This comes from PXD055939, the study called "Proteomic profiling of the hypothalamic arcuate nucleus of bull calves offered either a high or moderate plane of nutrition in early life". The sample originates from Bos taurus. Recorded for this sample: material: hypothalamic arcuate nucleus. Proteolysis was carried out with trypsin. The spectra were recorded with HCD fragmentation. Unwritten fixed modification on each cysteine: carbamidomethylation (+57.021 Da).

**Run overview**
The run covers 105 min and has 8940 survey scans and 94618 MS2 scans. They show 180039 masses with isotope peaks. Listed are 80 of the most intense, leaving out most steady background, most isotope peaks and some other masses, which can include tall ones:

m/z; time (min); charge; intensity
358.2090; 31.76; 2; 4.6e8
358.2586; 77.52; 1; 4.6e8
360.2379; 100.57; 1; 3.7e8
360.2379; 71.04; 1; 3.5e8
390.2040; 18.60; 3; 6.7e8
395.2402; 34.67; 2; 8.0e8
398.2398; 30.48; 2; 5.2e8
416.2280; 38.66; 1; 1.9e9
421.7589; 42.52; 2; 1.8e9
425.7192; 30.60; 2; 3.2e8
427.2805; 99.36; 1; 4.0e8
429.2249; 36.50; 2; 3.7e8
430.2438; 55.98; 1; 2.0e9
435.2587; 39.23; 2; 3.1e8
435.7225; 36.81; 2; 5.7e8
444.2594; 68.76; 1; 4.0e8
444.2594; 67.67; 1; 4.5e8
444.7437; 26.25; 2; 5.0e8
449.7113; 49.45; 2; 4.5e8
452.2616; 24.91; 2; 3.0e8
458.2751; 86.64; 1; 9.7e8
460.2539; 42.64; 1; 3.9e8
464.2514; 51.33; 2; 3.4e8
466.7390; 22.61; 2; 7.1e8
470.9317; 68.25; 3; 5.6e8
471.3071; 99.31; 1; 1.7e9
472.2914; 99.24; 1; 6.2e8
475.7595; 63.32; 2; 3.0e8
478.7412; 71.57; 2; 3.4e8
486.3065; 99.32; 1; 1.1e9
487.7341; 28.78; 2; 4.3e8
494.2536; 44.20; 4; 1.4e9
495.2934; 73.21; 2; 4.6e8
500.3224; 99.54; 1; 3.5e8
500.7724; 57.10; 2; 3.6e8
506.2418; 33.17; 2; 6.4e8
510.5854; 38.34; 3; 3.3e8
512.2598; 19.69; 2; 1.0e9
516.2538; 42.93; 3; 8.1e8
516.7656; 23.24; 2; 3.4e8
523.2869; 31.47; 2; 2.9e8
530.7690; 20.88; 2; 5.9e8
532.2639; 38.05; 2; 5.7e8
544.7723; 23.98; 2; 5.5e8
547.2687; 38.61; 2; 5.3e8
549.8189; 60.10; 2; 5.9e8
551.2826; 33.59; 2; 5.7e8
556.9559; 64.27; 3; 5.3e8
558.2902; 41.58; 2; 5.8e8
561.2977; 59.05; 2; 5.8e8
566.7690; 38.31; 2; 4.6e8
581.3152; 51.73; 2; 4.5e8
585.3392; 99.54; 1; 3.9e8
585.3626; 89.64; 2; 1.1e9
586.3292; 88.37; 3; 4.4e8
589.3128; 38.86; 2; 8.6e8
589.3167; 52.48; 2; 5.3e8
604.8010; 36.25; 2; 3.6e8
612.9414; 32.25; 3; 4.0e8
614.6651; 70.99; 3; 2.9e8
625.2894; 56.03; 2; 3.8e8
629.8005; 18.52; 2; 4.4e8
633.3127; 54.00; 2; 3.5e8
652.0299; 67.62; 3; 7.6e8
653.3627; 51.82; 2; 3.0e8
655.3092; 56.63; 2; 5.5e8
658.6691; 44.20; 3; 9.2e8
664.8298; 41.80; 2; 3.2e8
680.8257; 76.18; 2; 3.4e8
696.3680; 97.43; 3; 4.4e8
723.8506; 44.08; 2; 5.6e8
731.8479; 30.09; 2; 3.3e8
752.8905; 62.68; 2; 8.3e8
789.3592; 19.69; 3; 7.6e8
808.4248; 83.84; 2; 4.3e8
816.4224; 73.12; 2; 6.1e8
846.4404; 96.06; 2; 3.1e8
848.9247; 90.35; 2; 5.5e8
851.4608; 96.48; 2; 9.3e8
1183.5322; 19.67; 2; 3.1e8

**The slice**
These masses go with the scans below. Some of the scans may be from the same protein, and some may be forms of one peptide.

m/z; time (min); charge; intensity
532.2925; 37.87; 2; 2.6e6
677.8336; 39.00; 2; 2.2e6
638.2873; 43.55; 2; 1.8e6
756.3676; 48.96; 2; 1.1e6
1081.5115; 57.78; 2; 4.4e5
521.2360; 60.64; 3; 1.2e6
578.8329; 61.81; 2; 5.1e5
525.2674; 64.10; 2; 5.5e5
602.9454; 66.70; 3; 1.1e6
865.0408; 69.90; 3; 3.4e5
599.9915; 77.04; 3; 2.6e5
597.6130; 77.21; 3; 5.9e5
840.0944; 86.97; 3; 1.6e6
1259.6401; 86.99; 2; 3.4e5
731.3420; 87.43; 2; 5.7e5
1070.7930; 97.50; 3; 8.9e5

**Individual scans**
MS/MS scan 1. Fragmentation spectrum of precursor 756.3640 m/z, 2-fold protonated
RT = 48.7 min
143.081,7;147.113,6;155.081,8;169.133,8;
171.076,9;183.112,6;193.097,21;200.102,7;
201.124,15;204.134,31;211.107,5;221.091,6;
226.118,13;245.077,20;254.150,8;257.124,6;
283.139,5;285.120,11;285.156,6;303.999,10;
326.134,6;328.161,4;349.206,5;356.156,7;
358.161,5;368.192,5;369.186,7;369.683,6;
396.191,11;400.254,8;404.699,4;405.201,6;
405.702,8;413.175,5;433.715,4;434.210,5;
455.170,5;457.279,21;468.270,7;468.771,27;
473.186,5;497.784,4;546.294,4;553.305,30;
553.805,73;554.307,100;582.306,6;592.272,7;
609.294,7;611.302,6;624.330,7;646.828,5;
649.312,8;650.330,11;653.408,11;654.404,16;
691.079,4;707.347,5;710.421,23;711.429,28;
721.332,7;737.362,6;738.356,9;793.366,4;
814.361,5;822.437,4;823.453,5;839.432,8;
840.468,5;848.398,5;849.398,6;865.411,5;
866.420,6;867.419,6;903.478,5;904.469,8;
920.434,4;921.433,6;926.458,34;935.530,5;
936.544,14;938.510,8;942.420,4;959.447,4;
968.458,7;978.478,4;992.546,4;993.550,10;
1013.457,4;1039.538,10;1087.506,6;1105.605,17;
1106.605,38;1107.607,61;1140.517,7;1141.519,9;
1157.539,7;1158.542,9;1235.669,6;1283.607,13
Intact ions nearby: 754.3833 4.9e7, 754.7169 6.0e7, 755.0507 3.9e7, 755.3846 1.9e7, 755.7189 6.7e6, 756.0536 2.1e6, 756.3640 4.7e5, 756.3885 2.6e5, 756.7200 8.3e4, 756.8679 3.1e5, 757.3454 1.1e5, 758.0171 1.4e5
Interpreted peaks: 926.458 is y8, 201.124 is a2, 1283.607 is y11, 1039.538 is y9, 839.432 is y7, 624.330 is y5, 147.113 is y1, 326.134 is b3-H2O, 455.170 is b4-H2O, 473.186 is b4, 349.206 is y3, 211.107 is b2-H2O
Best candidate: EVDELSQSFQTTK
Match confidence: probable
Competing matches: -
From: Niban apoptosis regulator 1 (NIBAN1, F1N2F1)

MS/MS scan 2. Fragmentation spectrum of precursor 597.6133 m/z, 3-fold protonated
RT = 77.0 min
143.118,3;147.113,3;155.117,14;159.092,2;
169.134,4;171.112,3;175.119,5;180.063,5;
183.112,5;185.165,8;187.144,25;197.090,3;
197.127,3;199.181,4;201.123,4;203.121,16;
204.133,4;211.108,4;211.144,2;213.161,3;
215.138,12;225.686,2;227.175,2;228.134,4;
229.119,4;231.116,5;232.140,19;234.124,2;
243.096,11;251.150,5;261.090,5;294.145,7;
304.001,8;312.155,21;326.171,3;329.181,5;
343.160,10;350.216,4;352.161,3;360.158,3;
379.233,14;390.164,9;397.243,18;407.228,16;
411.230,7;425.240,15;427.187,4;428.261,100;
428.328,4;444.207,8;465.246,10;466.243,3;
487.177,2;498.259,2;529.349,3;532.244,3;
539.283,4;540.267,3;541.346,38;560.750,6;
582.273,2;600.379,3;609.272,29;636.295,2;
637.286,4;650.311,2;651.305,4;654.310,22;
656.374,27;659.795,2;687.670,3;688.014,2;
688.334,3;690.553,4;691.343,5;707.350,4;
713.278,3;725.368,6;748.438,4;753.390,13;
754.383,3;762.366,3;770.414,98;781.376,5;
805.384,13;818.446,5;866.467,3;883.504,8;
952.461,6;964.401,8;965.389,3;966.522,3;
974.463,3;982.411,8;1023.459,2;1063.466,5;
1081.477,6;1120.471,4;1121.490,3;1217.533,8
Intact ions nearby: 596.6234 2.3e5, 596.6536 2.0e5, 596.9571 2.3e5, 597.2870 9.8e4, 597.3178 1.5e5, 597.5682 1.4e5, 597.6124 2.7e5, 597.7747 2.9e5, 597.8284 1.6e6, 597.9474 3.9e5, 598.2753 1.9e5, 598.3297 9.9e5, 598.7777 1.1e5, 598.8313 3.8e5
Interpreted peaks: 609.272 is y9++, 203.121 is a2, 1217.533 is y9, 560.750 is y8++, 231.116 is b2, 1120.471 is y8, 360.158 is b3, 147.113 is y1, 159.092 is imm(W), 659.795 is y10++
Best candidate: VMELTPPWEHYCTK
Match confidence: probable
Competing matches: -
From: Auxilin (DNAJC6, Q27974)

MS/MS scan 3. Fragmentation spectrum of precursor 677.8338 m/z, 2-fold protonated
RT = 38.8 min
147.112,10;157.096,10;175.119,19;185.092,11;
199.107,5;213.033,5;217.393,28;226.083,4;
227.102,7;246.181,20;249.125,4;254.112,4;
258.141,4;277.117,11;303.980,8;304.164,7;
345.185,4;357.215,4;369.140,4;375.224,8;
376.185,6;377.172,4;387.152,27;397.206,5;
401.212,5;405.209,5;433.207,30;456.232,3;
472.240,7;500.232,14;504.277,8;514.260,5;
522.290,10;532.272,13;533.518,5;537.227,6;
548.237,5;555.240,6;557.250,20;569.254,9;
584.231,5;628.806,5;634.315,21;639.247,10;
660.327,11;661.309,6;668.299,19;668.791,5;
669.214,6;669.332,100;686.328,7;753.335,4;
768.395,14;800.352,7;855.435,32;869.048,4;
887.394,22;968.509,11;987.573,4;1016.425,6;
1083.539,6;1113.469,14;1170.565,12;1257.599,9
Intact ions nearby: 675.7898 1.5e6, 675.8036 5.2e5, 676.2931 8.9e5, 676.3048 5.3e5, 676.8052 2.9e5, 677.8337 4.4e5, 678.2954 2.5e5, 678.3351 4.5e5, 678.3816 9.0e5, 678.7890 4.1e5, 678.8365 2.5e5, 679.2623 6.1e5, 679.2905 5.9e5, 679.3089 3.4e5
Interpreted peaks: 669.332 is y6, 855.435 is y8, 387.152 is b4, 175.119 is y1, 500.232 is b5, 768.395 is y7, 1170.565 is y11, 185.092 is b2, 968.509 is y9, 157.096 is a2, 1257.599 is y12, 569.254 is b6-H2O, 304.164 is y2, 472.240 is a5, 686.328 is b7, 227.102 is int. PE, 376.185 is y7-NH3++, 1083.539 is y10, 199.107 is int. PE-CO, 401.212 is y3, 254.112 is b3-H2O, 369.140 is b4-H2O
Best candidate: PSSDLSVPGNPER
Match confidence: confident
Competing matches: -
From: Protein kinase C and casein kinase substrate in neurons 2 (PACSIN2, Q1RMR9)

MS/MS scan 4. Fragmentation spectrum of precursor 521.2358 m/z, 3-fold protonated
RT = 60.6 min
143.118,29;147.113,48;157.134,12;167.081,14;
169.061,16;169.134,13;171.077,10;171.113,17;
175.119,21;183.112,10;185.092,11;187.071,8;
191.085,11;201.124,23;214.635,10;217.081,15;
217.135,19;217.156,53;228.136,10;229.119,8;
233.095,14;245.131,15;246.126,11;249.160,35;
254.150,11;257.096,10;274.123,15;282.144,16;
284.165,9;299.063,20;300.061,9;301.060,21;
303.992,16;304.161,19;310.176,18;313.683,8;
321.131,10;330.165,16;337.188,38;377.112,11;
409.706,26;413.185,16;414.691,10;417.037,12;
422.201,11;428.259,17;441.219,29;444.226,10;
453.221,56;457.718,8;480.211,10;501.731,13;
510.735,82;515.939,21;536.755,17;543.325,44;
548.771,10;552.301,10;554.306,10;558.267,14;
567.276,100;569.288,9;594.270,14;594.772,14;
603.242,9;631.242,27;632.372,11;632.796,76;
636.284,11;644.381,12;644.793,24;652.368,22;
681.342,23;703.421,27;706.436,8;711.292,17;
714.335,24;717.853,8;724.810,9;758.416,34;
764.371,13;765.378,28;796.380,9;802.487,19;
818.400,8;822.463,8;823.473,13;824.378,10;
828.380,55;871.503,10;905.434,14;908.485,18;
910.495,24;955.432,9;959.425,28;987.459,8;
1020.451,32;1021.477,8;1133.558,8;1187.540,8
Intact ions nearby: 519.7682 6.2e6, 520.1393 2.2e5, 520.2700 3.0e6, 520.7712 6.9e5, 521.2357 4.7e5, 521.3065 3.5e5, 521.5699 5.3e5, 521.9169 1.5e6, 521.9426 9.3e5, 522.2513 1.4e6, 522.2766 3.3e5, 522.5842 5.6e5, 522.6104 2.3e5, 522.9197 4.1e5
Interpreted peaks: 828.380 is y6, 441.219 is y3, 959.425 is y7, 644.793 is y10++, 714.335 is y5, 175.119 is y1, 304.161 is y2, 536.755 is y8++, 274.123 is b2, 594.772 is y9++ isotope, 594.270 is y9++, 636.284 is y10-NH3++, 246.126 is a2, 554.306 is y4, 414.691 is y6++, 480.211 is y7++, 724.810 is y11++, 1187.540 is y9
Best candidate: LCTDLMNCLHER
Match confidence: confident
Competing matches: -
From: Protein kinase C and casein kinase substrate in neurons 2 (PACSIN2, Q1RMR9)
Apparently also in the isolation window: EGLMLDSHEELYK, 3+, precursor 521.92. Ions: 147.113 is y1, 187.071 is b2, 310.176 is y2, 552.301 is y4, 681.342 is y5, 818.400 is y6, 905.434 is y7

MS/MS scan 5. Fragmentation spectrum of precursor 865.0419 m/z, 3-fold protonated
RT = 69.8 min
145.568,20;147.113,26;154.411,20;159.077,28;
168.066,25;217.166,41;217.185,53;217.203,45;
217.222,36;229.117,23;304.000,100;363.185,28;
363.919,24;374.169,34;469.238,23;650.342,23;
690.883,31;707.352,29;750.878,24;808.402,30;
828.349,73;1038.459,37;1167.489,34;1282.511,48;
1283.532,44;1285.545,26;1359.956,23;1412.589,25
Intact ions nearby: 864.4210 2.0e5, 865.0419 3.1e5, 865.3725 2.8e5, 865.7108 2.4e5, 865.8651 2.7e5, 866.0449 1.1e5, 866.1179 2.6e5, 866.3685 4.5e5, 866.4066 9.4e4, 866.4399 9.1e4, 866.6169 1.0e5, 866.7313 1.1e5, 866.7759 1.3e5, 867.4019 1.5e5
Interpreted peaks: 828.349 is y15++, 1282.511 is y12, 1038.459 is y10, 374.169 is b4, 1167.489 is y11, 808.402 is y8, 707.352 is y7, 363.185 is y3, 159.077 is b2, 147.113 is y1, 650.342 is y6, 469.238 is b5-H2O
Best candidate: SAQSLSSYNPFEDEDDTGSTVSEK
Match confidence: probable
Competing matches: -
From: Protein kinase C and casein kinase substrate in neurons 2 (PACSIN2, Q1RMR9)

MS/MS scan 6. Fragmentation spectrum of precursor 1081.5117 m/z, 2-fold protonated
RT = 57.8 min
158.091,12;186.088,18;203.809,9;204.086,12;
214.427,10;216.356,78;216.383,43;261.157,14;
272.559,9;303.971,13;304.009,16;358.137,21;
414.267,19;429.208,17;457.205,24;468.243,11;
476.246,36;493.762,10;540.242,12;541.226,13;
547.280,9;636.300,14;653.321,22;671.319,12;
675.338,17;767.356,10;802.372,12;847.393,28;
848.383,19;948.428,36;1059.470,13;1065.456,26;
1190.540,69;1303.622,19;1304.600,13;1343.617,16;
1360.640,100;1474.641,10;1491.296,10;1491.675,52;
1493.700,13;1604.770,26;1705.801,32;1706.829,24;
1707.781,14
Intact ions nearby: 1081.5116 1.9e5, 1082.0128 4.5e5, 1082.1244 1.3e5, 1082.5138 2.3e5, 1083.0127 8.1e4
Interpreted peaks: 1360.640 is y13, 1190.540 is y11, 1491.675 is y14, 948.428 is y9, 476.246 is y4, 1705.801 is y16, 847.393 is y8, 1604.770 is y15, 457.205 is b5, 653.321 is b7-H2O, 358.137 is b4, 1303.622 is y12, 186.088 is b2, 429.208 is a5, 675.338 is y6, 1343.617 is y13-NH3, 261.157 is y2, 541.226 is b6-NH3, 1059.470 is y10-NH3, 540.242 is b6-H2O, 802.372 is b8, 158.091 is a2, 1474.641 is y14-NH3, 547.280 is y5
Best candidate: NADGVTLMGINQTGDQASQNK
Match confidence: confident
Competing matches: -
From: Protein kinase C and casein kinase substrate in neurons 2 (PACSIN2, Q1RMR9)

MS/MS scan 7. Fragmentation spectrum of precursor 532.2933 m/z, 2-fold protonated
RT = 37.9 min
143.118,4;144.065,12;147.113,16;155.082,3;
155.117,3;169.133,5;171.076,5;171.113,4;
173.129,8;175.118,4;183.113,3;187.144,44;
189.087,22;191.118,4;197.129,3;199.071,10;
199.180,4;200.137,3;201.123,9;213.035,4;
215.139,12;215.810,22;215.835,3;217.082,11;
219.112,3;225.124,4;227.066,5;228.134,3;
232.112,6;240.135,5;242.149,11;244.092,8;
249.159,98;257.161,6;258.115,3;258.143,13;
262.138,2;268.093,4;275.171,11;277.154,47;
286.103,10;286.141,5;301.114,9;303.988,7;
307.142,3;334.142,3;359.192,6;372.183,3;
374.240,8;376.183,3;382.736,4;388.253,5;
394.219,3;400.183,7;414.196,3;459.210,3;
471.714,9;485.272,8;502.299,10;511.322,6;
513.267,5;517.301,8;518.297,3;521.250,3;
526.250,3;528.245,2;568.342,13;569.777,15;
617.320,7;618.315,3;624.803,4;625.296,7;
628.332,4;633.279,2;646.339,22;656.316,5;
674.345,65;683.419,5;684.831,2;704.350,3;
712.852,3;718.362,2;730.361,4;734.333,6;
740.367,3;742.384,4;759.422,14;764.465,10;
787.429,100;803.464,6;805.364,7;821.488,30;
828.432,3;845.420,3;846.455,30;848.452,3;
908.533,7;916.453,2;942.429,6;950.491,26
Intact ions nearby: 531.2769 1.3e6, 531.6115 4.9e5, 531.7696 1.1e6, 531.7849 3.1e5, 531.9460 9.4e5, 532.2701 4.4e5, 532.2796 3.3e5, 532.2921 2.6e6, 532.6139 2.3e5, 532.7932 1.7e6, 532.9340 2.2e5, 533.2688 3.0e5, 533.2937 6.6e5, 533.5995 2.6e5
Interpreted peaks: 787.429 is y7, 249.159 is a2, 674.345 is y6, 277.154 is b2, 950.491 is y8, 147.113 is y1, 258.143 is y2-NH3, 275.171 is y2, 502.299 is y4, 485.272 is y4-NH3, 374.240 is y3, 617.320 is y5, 400.183 is int. GDQV, 257.161 is y2-H2O, 286.141 is int. IGD, 143.118 is int. IG-CO, 171.113 is int. IG, 394.219 is y7++, 414.196 is int. IGDQ, 200.137 is int. QV-CO, 228.134 is int. QV
Best candidate: IYIGDQVQK
Match confidence: confident
Competing matches: -
From: Exportin 7 (XPO7, A0A3Q1MT69)
Apparently also in the isolation window: DQGPVGPGPLK, 2+, precursor 532.79. Ions: 244.092 is b2, 301.114 is b3, 511.322 is y5, 568.342 is y6, 764.465 is y8, 821.488 is y9

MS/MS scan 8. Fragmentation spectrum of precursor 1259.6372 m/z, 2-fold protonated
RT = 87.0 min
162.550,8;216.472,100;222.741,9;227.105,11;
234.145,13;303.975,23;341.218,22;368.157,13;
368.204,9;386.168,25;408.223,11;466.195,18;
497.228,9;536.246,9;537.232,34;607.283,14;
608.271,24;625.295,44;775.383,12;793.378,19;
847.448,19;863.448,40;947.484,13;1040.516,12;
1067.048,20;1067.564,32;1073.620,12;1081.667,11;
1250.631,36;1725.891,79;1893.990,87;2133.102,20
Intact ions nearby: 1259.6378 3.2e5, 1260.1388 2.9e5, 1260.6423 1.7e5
Interpreted peaks: 1893.990 is y19, 1725.891 is y17, 625.295 is b6, 863.448 is y17++, 1250.631 is precursor-H2O++, 537.232 is b5-NH3, 386.168 is b3, 608.271 is b6-NH3, 2133.102 is y22, 1067.048 is y22++, 793.378 is b8, 847.448 is y9, 466.195 is b4-NH3, 607.283 is b6-H2O, 234.145 is y2, 368.157 is b3-H2O, 947.484 is y19++, 1073.620 is y11, 775.383 is b8-H2O, 408.223 is int. PAAPA, 536.246 is b5-H2O
Best candidate: QQEPAAPAPPEDVDLLGLEGSAVSK
Match confidence: probable
Competing matches: -
From: Auxilin (DNAJC6, Q27974)

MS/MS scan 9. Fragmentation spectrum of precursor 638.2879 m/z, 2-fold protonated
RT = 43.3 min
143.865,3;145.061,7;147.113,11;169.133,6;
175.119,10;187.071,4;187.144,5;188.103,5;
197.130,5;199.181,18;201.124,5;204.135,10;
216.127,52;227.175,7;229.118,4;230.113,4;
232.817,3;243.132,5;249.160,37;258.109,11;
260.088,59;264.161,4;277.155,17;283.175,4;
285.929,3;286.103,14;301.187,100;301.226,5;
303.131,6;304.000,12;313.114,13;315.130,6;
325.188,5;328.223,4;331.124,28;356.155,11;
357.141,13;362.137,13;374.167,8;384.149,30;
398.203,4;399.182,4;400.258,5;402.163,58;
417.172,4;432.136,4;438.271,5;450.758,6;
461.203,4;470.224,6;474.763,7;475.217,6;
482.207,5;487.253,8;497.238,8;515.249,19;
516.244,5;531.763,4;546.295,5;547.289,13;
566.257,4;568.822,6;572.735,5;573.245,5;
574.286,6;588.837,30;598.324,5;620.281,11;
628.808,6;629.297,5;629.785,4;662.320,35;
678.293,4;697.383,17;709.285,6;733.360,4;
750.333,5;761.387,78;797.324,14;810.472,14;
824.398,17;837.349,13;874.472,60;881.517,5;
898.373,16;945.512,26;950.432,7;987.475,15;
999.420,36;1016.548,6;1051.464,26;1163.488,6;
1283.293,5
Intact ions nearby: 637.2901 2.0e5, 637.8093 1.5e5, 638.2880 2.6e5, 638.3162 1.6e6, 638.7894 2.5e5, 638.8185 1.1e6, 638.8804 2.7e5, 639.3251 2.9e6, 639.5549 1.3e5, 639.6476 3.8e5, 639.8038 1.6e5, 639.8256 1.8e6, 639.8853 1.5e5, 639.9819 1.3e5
Interpreted peaks: 249.160 is a2, 999.420 is y8, 277.155 is b2, 898.373 is y7, 797.324 is y6, 175.119 is y1, 572.735 is y9-H2O++, 566.257 is y4
Best candidate: IYTTCADFER
Match confidence: probable
Competing matches: -
From: Auxilin (DNAJC6, Q27974)

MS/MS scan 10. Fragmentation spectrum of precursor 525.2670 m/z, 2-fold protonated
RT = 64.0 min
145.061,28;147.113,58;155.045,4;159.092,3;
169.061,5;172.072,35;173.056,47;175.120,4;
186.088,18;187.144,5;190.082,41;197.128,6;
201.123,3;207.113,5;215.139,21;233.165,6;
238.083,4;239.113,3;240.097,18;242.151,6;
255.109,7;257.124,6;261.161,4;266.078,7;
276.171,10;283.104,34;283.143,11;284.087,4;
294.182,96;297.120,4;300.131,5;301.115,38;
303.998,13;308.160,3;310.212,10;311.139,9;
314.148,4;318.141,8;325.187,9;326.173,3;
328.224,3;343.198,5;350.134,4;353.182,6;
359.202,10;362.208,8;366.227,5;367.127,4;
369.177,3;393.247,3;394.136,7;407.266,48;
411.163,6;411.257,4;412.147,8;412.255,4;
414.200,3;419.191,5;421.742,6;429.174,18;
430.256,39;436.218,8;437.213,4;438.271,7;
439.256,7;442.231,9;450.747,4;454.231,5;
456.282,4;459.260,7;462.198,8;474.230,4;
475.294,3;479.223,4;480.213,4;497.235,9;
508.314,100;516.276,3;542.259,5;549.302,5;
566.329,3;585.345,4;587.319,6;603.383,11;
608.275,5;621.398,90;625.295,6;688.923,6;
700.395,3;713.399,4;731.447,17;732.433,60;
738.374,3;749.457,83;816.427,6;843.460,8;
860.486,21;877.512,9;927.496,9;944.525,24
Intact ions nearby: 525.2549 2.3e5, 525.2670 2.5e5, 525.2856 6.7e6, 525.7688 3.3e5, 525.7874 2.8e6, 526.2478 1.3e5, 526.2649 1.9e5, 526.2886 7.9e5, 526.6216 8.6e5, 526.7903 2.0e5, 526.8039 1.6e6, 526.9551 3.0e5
Interpreted peaks: 359.202 is y3, 587.319 is y5, 350.134 is b3, 175.120 is y1, 474.230 is y4, 700.395 is y6
Best candidate: SDFLLDPSR
Match confidence: probable
Competing matches: -
From: GRB2-associated and regulator of MAPK1 (GAREM1, F1MQL7)
Apparently also in the isolation window: DGQQLTLFK, 2+, precursor 525.29. Ions: 147.113 is y1, 173.056 is b2, 294.182 is y2, 301.115 is b3, 407.266 is y3, 429.174 is b4, 508.314 is y4, 542.259 is b5, 621.398 is y5, 749.457 is y6, 877.512 is y7

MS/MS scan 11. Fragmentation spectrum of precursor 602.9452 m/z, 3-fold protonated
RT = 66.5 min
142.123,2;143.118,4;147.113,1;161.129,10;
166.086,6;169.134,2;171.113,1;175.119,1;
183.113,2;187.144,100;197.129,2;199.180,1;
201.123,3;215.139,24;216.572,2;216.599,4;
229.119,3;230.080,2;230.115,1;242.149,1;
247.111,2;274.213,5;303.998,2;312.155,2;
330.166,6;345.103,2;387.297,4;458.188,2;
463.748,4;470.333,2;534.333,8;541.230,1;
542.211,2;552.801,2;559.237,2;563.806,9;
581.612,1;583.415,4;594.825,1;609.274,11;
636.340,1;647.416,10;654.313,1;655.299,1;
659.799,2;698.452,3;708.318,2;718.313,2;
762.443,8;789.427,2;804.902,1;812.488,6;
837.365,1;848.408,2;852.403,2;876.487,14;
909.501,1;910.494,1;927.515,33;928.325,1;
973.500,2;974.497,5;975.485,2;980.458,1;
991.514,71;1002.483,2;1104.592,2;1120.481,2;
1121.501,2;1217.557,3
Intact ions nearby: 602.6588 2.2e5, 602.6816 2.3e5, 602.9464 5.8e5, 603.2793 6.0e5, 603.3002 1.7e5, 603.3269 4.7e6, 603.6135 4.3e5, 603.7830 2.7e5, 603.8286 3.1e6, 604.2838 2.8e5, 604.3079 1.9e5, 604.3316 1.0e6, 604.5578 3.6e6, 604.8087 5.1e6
Compared with scan 2, the neutral mass is about 16.00 Da heavier. The peaks in common include scan 2's y1, y8, y9, y9++ and y10++. Shifted by that mass: scan 2's b2 to 247.111.
Interpreted peaks: 609.274 is y9++, 1217.557 is y9, 183.113 is b2-CH4SO, 659.799 is y10++, 247.111 is b2, 1120.481 is y8, 312.155 is b3-CH4SO, 708.318 is y5, 147.113 is y1, 581.612 is precursor-CH4SO+++, 837.365 is y6
Best candidate: VM(+15.99)ELTPPWEHYCTK
Match confidence: probable
Competing matches: -
From: Auxilin (DNAJC6, Q27974)

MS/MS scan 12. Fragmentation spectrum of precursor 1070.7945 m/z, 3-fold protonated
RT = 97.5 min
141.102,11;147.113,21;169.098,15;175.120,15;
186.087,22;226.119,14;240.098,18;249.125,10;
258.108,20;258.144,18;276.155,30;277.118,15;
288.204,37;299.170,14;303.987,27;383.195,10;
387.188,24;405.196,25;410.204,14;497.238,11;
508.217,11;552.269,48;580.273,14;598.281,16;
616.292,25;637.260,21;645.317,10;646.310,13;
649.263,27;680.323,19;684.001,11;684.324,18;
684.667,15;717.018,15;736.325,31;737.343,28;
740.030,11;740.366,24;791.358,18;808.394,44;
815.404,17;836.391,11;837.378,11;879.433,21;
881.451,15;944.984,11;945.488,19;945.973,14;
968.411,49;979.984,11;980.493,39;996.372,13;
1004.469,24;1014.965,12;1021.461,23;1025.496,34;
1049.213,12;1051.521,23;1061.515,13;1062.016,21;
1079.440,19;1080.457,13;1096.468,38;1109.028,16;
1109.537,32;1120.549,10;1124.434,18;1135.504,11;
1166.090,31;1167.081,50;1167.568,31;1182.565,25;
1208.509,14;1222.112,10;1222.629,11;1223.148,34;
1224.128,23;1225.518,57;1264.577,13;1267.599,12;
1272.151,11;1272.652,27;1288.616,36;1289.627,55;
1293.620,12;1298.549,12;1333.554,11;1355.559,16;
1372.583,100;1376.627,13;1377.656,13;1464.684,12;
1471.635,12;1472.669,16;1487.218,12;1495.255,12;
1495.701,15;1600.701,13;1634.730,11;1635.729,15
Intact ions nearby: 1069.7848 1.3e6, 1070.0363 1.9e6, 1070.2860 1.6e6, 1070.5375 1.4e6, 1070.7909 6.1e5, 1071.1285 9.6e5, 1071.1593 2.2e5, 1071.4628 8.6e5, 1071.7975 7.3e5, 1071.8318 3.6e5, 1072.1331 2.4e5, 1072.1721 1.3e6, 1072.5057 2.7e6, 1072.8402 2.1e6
Interpreted peaks: 1372.583 is y10, 1225.518 is y9, 968.411 is y7, 552.269 is y4, 1096.468 is y8, 736.325 is y11++, 276.155 is y2, 649.263 is int. PQYME, 405.196 is y3, 616.292 is b6, 387.188 is y3-H2O, 1004.469 is b9, 147.113 is y1, 1079.440 is y8-NH3, 680.323 is y5, 258.144 is y2-H2O, 791.358 is y6-NH3, 1355.559 is y10-NH3, 598.281 is b6-H2O, 299.170 is int. LGQ, 410.204 is b4-H2O, 1471.635 is y11, 1333.554 is b12-H2O, 497.238 is b5-H2O, 1135.504 is b10
Best candidate: ELGQSTPQYMESMEQVFEQCQQFEEK
Match confidence: confident
Competing matches: -
From: Protein kinase C and casein kinase substrate in neurons 2 (PACSIN2, Q1RMR9)

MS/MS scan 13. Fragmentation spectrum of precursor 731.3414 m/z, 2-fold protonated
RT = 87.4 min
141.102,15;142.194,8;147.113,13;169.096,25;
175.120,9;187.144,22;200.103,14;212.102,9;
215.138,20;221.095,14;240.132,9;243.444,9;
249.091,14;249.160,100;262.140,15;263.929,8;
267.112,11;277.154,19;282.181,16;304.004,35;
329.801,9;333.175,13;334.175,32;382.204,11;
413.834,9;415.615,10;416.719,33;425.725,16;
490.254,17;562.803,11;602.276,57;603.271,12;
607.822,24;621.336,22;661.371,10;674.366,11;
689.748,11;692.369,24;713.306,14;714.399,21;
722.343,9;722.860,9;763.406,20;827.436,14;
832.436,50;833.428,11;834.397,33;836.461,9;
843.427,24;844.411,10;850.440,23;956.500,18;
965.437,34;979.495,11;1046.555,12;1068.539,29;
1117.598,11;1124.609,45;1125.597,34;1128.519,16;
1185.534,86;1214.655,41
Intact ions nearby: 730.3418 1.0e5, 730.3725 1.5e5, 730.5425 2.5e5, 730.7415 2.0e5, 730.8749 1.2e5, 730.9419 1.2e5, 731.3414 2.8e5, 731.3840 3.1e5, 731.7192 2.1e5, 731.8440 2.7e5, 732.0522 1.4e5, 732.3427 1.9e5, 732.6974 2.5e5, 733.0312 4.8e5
Interpreted peaks: 249.160 is a2, 1185.534 is y10, 965.437 is y8, 834.397 is y7, 334.175 is b3, 277.154 is b2, 1128.519 is y9, 262.140 is y2, 333.175 is y3, 147.113 is y1, 674.366 is y6, 722.343 is precursor-H2O++
Best candidate: YLGYMCDLLADK
Match confidence: confident
Competing matches: -
From: Auxilin (DNAJC6, Q27974)

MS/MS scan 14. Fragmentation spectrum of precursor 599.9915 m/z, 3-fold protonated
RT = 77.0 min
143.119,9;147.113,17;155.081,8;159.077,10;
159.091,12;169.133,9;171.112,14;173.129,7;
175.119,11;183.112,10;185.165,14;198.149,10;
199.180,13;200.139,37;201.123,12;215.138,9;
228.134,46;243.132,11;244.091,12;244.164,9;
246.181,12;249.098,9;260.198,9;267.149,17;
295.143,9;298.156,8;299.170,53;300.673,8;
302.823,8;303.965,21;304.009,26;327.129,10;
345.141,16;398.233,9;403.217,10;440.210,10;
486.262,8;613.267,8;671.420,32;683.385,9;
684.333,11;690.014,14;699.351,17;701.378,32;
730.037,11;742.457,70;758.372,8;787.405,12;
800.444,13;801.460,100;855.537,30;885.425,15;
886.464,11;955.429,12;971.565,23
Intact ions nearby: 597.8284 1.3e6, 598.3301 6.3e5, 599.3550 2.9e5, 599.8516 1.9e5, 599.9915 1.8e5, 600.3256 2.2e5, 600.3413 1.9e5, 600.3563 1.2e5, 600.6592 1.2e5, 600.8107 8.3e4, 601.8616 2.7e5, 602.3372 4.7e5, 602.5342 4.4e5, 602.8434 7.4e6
Interpreted peaks: 701.378 is y6, 147.113 is y1, 699.351 is b6, 885.425 is b8, 800.444 is y7, 159.091 is imm(W), 246.181 is y2, 683.385 is y6-H2O, 298.156 is b2-NH3, 300.673 is y5++, 486.262 is y4-NH3
Best candidate: WKPVGMADLVTPEQVK
Match confidence: probable
Competing matches: -
From: Auxilin (DNAJC6, Q27974)

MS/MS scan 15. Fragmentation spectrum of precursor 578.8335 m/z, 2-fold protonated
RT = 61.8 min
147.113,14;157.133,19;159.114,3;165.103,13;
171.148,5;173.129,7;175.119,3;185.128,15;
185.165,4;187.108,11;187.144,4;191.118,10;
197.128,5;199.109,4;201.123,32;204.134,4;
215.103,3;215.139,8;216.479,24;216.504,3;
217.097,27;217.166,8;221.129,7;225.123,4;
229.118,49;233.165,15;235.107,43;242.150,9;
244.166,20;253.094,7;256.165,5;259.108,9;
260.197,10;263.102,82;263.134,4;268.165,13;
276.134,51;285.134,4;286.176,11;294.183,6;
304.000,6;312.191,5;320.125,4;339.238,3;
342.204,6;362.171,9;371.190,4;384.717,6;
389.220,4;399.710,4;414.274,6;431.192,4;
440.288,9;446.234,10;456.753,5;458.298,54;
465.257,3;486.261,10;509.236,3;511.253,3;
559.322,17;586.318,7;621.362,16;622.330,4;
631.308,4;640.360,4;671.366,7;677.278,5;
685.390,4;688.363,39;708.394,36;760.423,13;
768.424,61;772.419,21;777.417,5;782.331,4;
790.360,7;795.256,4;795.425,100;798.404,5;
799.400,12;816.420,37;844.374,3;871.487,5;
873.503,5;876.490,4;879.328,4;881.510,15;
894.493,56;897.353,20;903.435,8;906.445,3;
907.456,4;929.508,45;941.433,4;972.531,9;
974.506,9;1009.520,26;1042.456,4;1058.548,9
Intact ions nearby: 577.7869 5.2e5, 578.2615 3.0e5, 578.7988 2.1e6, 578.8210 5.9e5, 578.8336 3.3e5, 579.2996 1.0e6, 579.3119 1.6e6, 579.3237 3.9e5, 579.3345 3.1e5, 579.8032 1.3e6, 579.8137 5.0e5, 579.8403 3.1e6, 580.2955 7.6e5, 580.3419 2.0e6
Interpreted peaks: 772.419 is y8, 244.166 is y2, 157.133 is a2, 185.128 is b2, 147.113 is y1, 268.165 is b3-H2O, 286.176 is b3, 972.531 is y10, 586.318 is y6, 414.274 is y4, 871.487 is y9, 685.390 is y7, 339.238 is y3-H2O
Best candidate: ALTVSVGDGLPK
Match confidence: probable
Competing matches: -
From: Myosin IF (MYO1F, F1MMC7)
Apparently also in the isolation window: FDVSSYPTLK, 2+, precursor 578.80. Ions: 260.197 is y2, 263.102 is b2, 362.171 is b3, 458.298 is y4, 621.362 is y5, 708.394 is y6, 795.425 is y7, 894.493 is y8, 1009.520 is y9

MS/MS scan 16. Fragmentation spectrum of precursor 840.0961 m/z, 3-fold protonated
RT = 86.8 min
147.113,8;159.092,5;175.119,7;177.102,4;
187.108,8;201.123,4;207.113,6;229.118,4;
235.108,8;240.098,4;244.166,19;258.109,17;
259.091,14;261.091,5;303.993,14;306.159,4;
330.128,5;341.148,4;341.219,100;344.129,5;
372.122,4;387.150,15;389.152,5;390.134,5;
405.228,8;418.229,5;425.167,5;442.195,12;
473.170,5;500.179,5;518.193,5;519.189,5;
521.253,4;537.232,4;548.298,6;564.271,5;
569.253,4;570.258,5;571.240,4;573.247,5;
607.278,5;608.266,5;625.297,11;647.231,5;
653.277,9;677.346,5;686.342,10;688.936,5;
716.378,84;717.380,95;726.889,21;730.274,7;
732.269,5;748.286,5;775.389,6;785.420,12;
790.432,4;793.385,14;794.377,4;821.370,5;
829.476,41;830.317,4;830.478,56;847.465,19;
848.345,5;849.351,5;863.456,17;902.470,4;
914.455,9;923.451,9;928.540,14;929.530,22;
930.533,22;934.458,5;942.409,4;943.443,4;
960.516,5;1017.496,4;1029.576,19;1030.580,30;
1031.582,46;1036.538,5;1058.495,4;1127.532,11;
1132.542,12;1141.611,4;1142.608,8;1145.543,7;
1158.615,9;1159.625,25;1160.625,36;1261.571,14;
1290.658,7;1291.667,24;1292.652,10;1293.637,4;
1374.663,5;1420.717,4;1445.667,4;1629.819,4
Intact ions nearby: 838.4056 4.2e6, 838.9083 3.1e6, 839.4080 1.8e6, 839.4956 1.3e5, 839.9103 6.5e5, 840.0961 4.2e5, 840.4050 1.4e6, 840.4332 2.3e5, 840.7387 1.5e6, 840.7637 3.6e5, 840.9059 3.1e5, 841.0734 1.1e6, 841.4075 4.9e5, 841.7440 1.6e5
The same neutral mass as scan 8, at another charge and at about the same time. Recurring here: that scan's b6, b8, y9 and y17++.
Interpreted peaks: 847.465 is y9, 863.456 is y17++, 793.385 is b8, 625.297 is b6, 147.113 is y1, 548.298 is y6, 677.346 is y7, 607.278 is b6-H2O, 608.266 is b6-NH3, 790.432 is y8, 1445.667 is b14, 240.098 is b2-NH3, 537.232 is b5-NH3
Best candidate: QQEPAAPAPPEDVDLLGLEGSAVSK
Match confidence: probable
Competing matches: -
From: Auxilin (DNAJC6, Q27974)

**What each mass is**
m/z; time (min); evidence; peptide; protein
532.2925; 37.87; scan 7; IYIGDQVQK; XPO7
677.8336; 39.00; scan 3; PSSDLSVPGNPER; PACSIN2
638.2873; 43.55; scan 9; IYTTCADFER; DNAJC6
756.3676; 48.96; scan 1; EVDELSQSFQTTK; NIBAN1
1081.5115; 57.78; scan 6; NADGVTLMGINQTGDQASQNK; PACSIN2
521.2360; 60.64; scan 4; LCTDLMNCLHER; PACSIN2
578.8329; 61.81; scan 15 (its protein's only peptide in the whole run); ALTVSVGDGLPK; MYO1F (rests on one peptide)
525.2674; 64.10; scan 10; SDFLLDPSR; GAREM1
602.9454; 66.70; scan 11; VM(+15.99)ELTPPWEHYCTK; DNAJC6
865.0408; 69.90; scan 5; SAQSLSSYNPFEDEDDTGSTVSEK; PACSIN2
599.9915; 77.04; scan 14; WKPVGMADLVTPEQVK; DNAJC6
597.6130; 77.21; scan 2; VMELTPPWEHYCTK; DNAJC6
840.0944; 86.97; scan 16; QQEPAAPAPPEDVDLLGLEGSAVSK; DNAJC6
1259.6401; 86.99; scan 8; QQEPAAPAPPEDVDLLGLEGSAVSK; DNAJC6
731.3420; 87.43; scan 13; YLGYMCDLLADK; DNAJC6
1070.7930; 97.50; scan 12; ELGQSTPQYMESMEQVFEQCQQFEEK; PACSIN2

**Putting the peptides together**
- Scans 2, 8, 9, 11, 13, 14 and 16: 5 peptides of Auxilin (DNAJC6, Q27974). These scans cover residues 208-219, 261-270, 368-381, 482-506 and 848-863 of its 910 residues.
- Scans 3, 4, 5, 6 and 12: 5 peptides of Protein kinase C and casein kinase substrate in neurons 2 (PACSIN2, Q1RMR9). These scans cover residues 37-48, 214-239 and 320-377 of its 486 residues.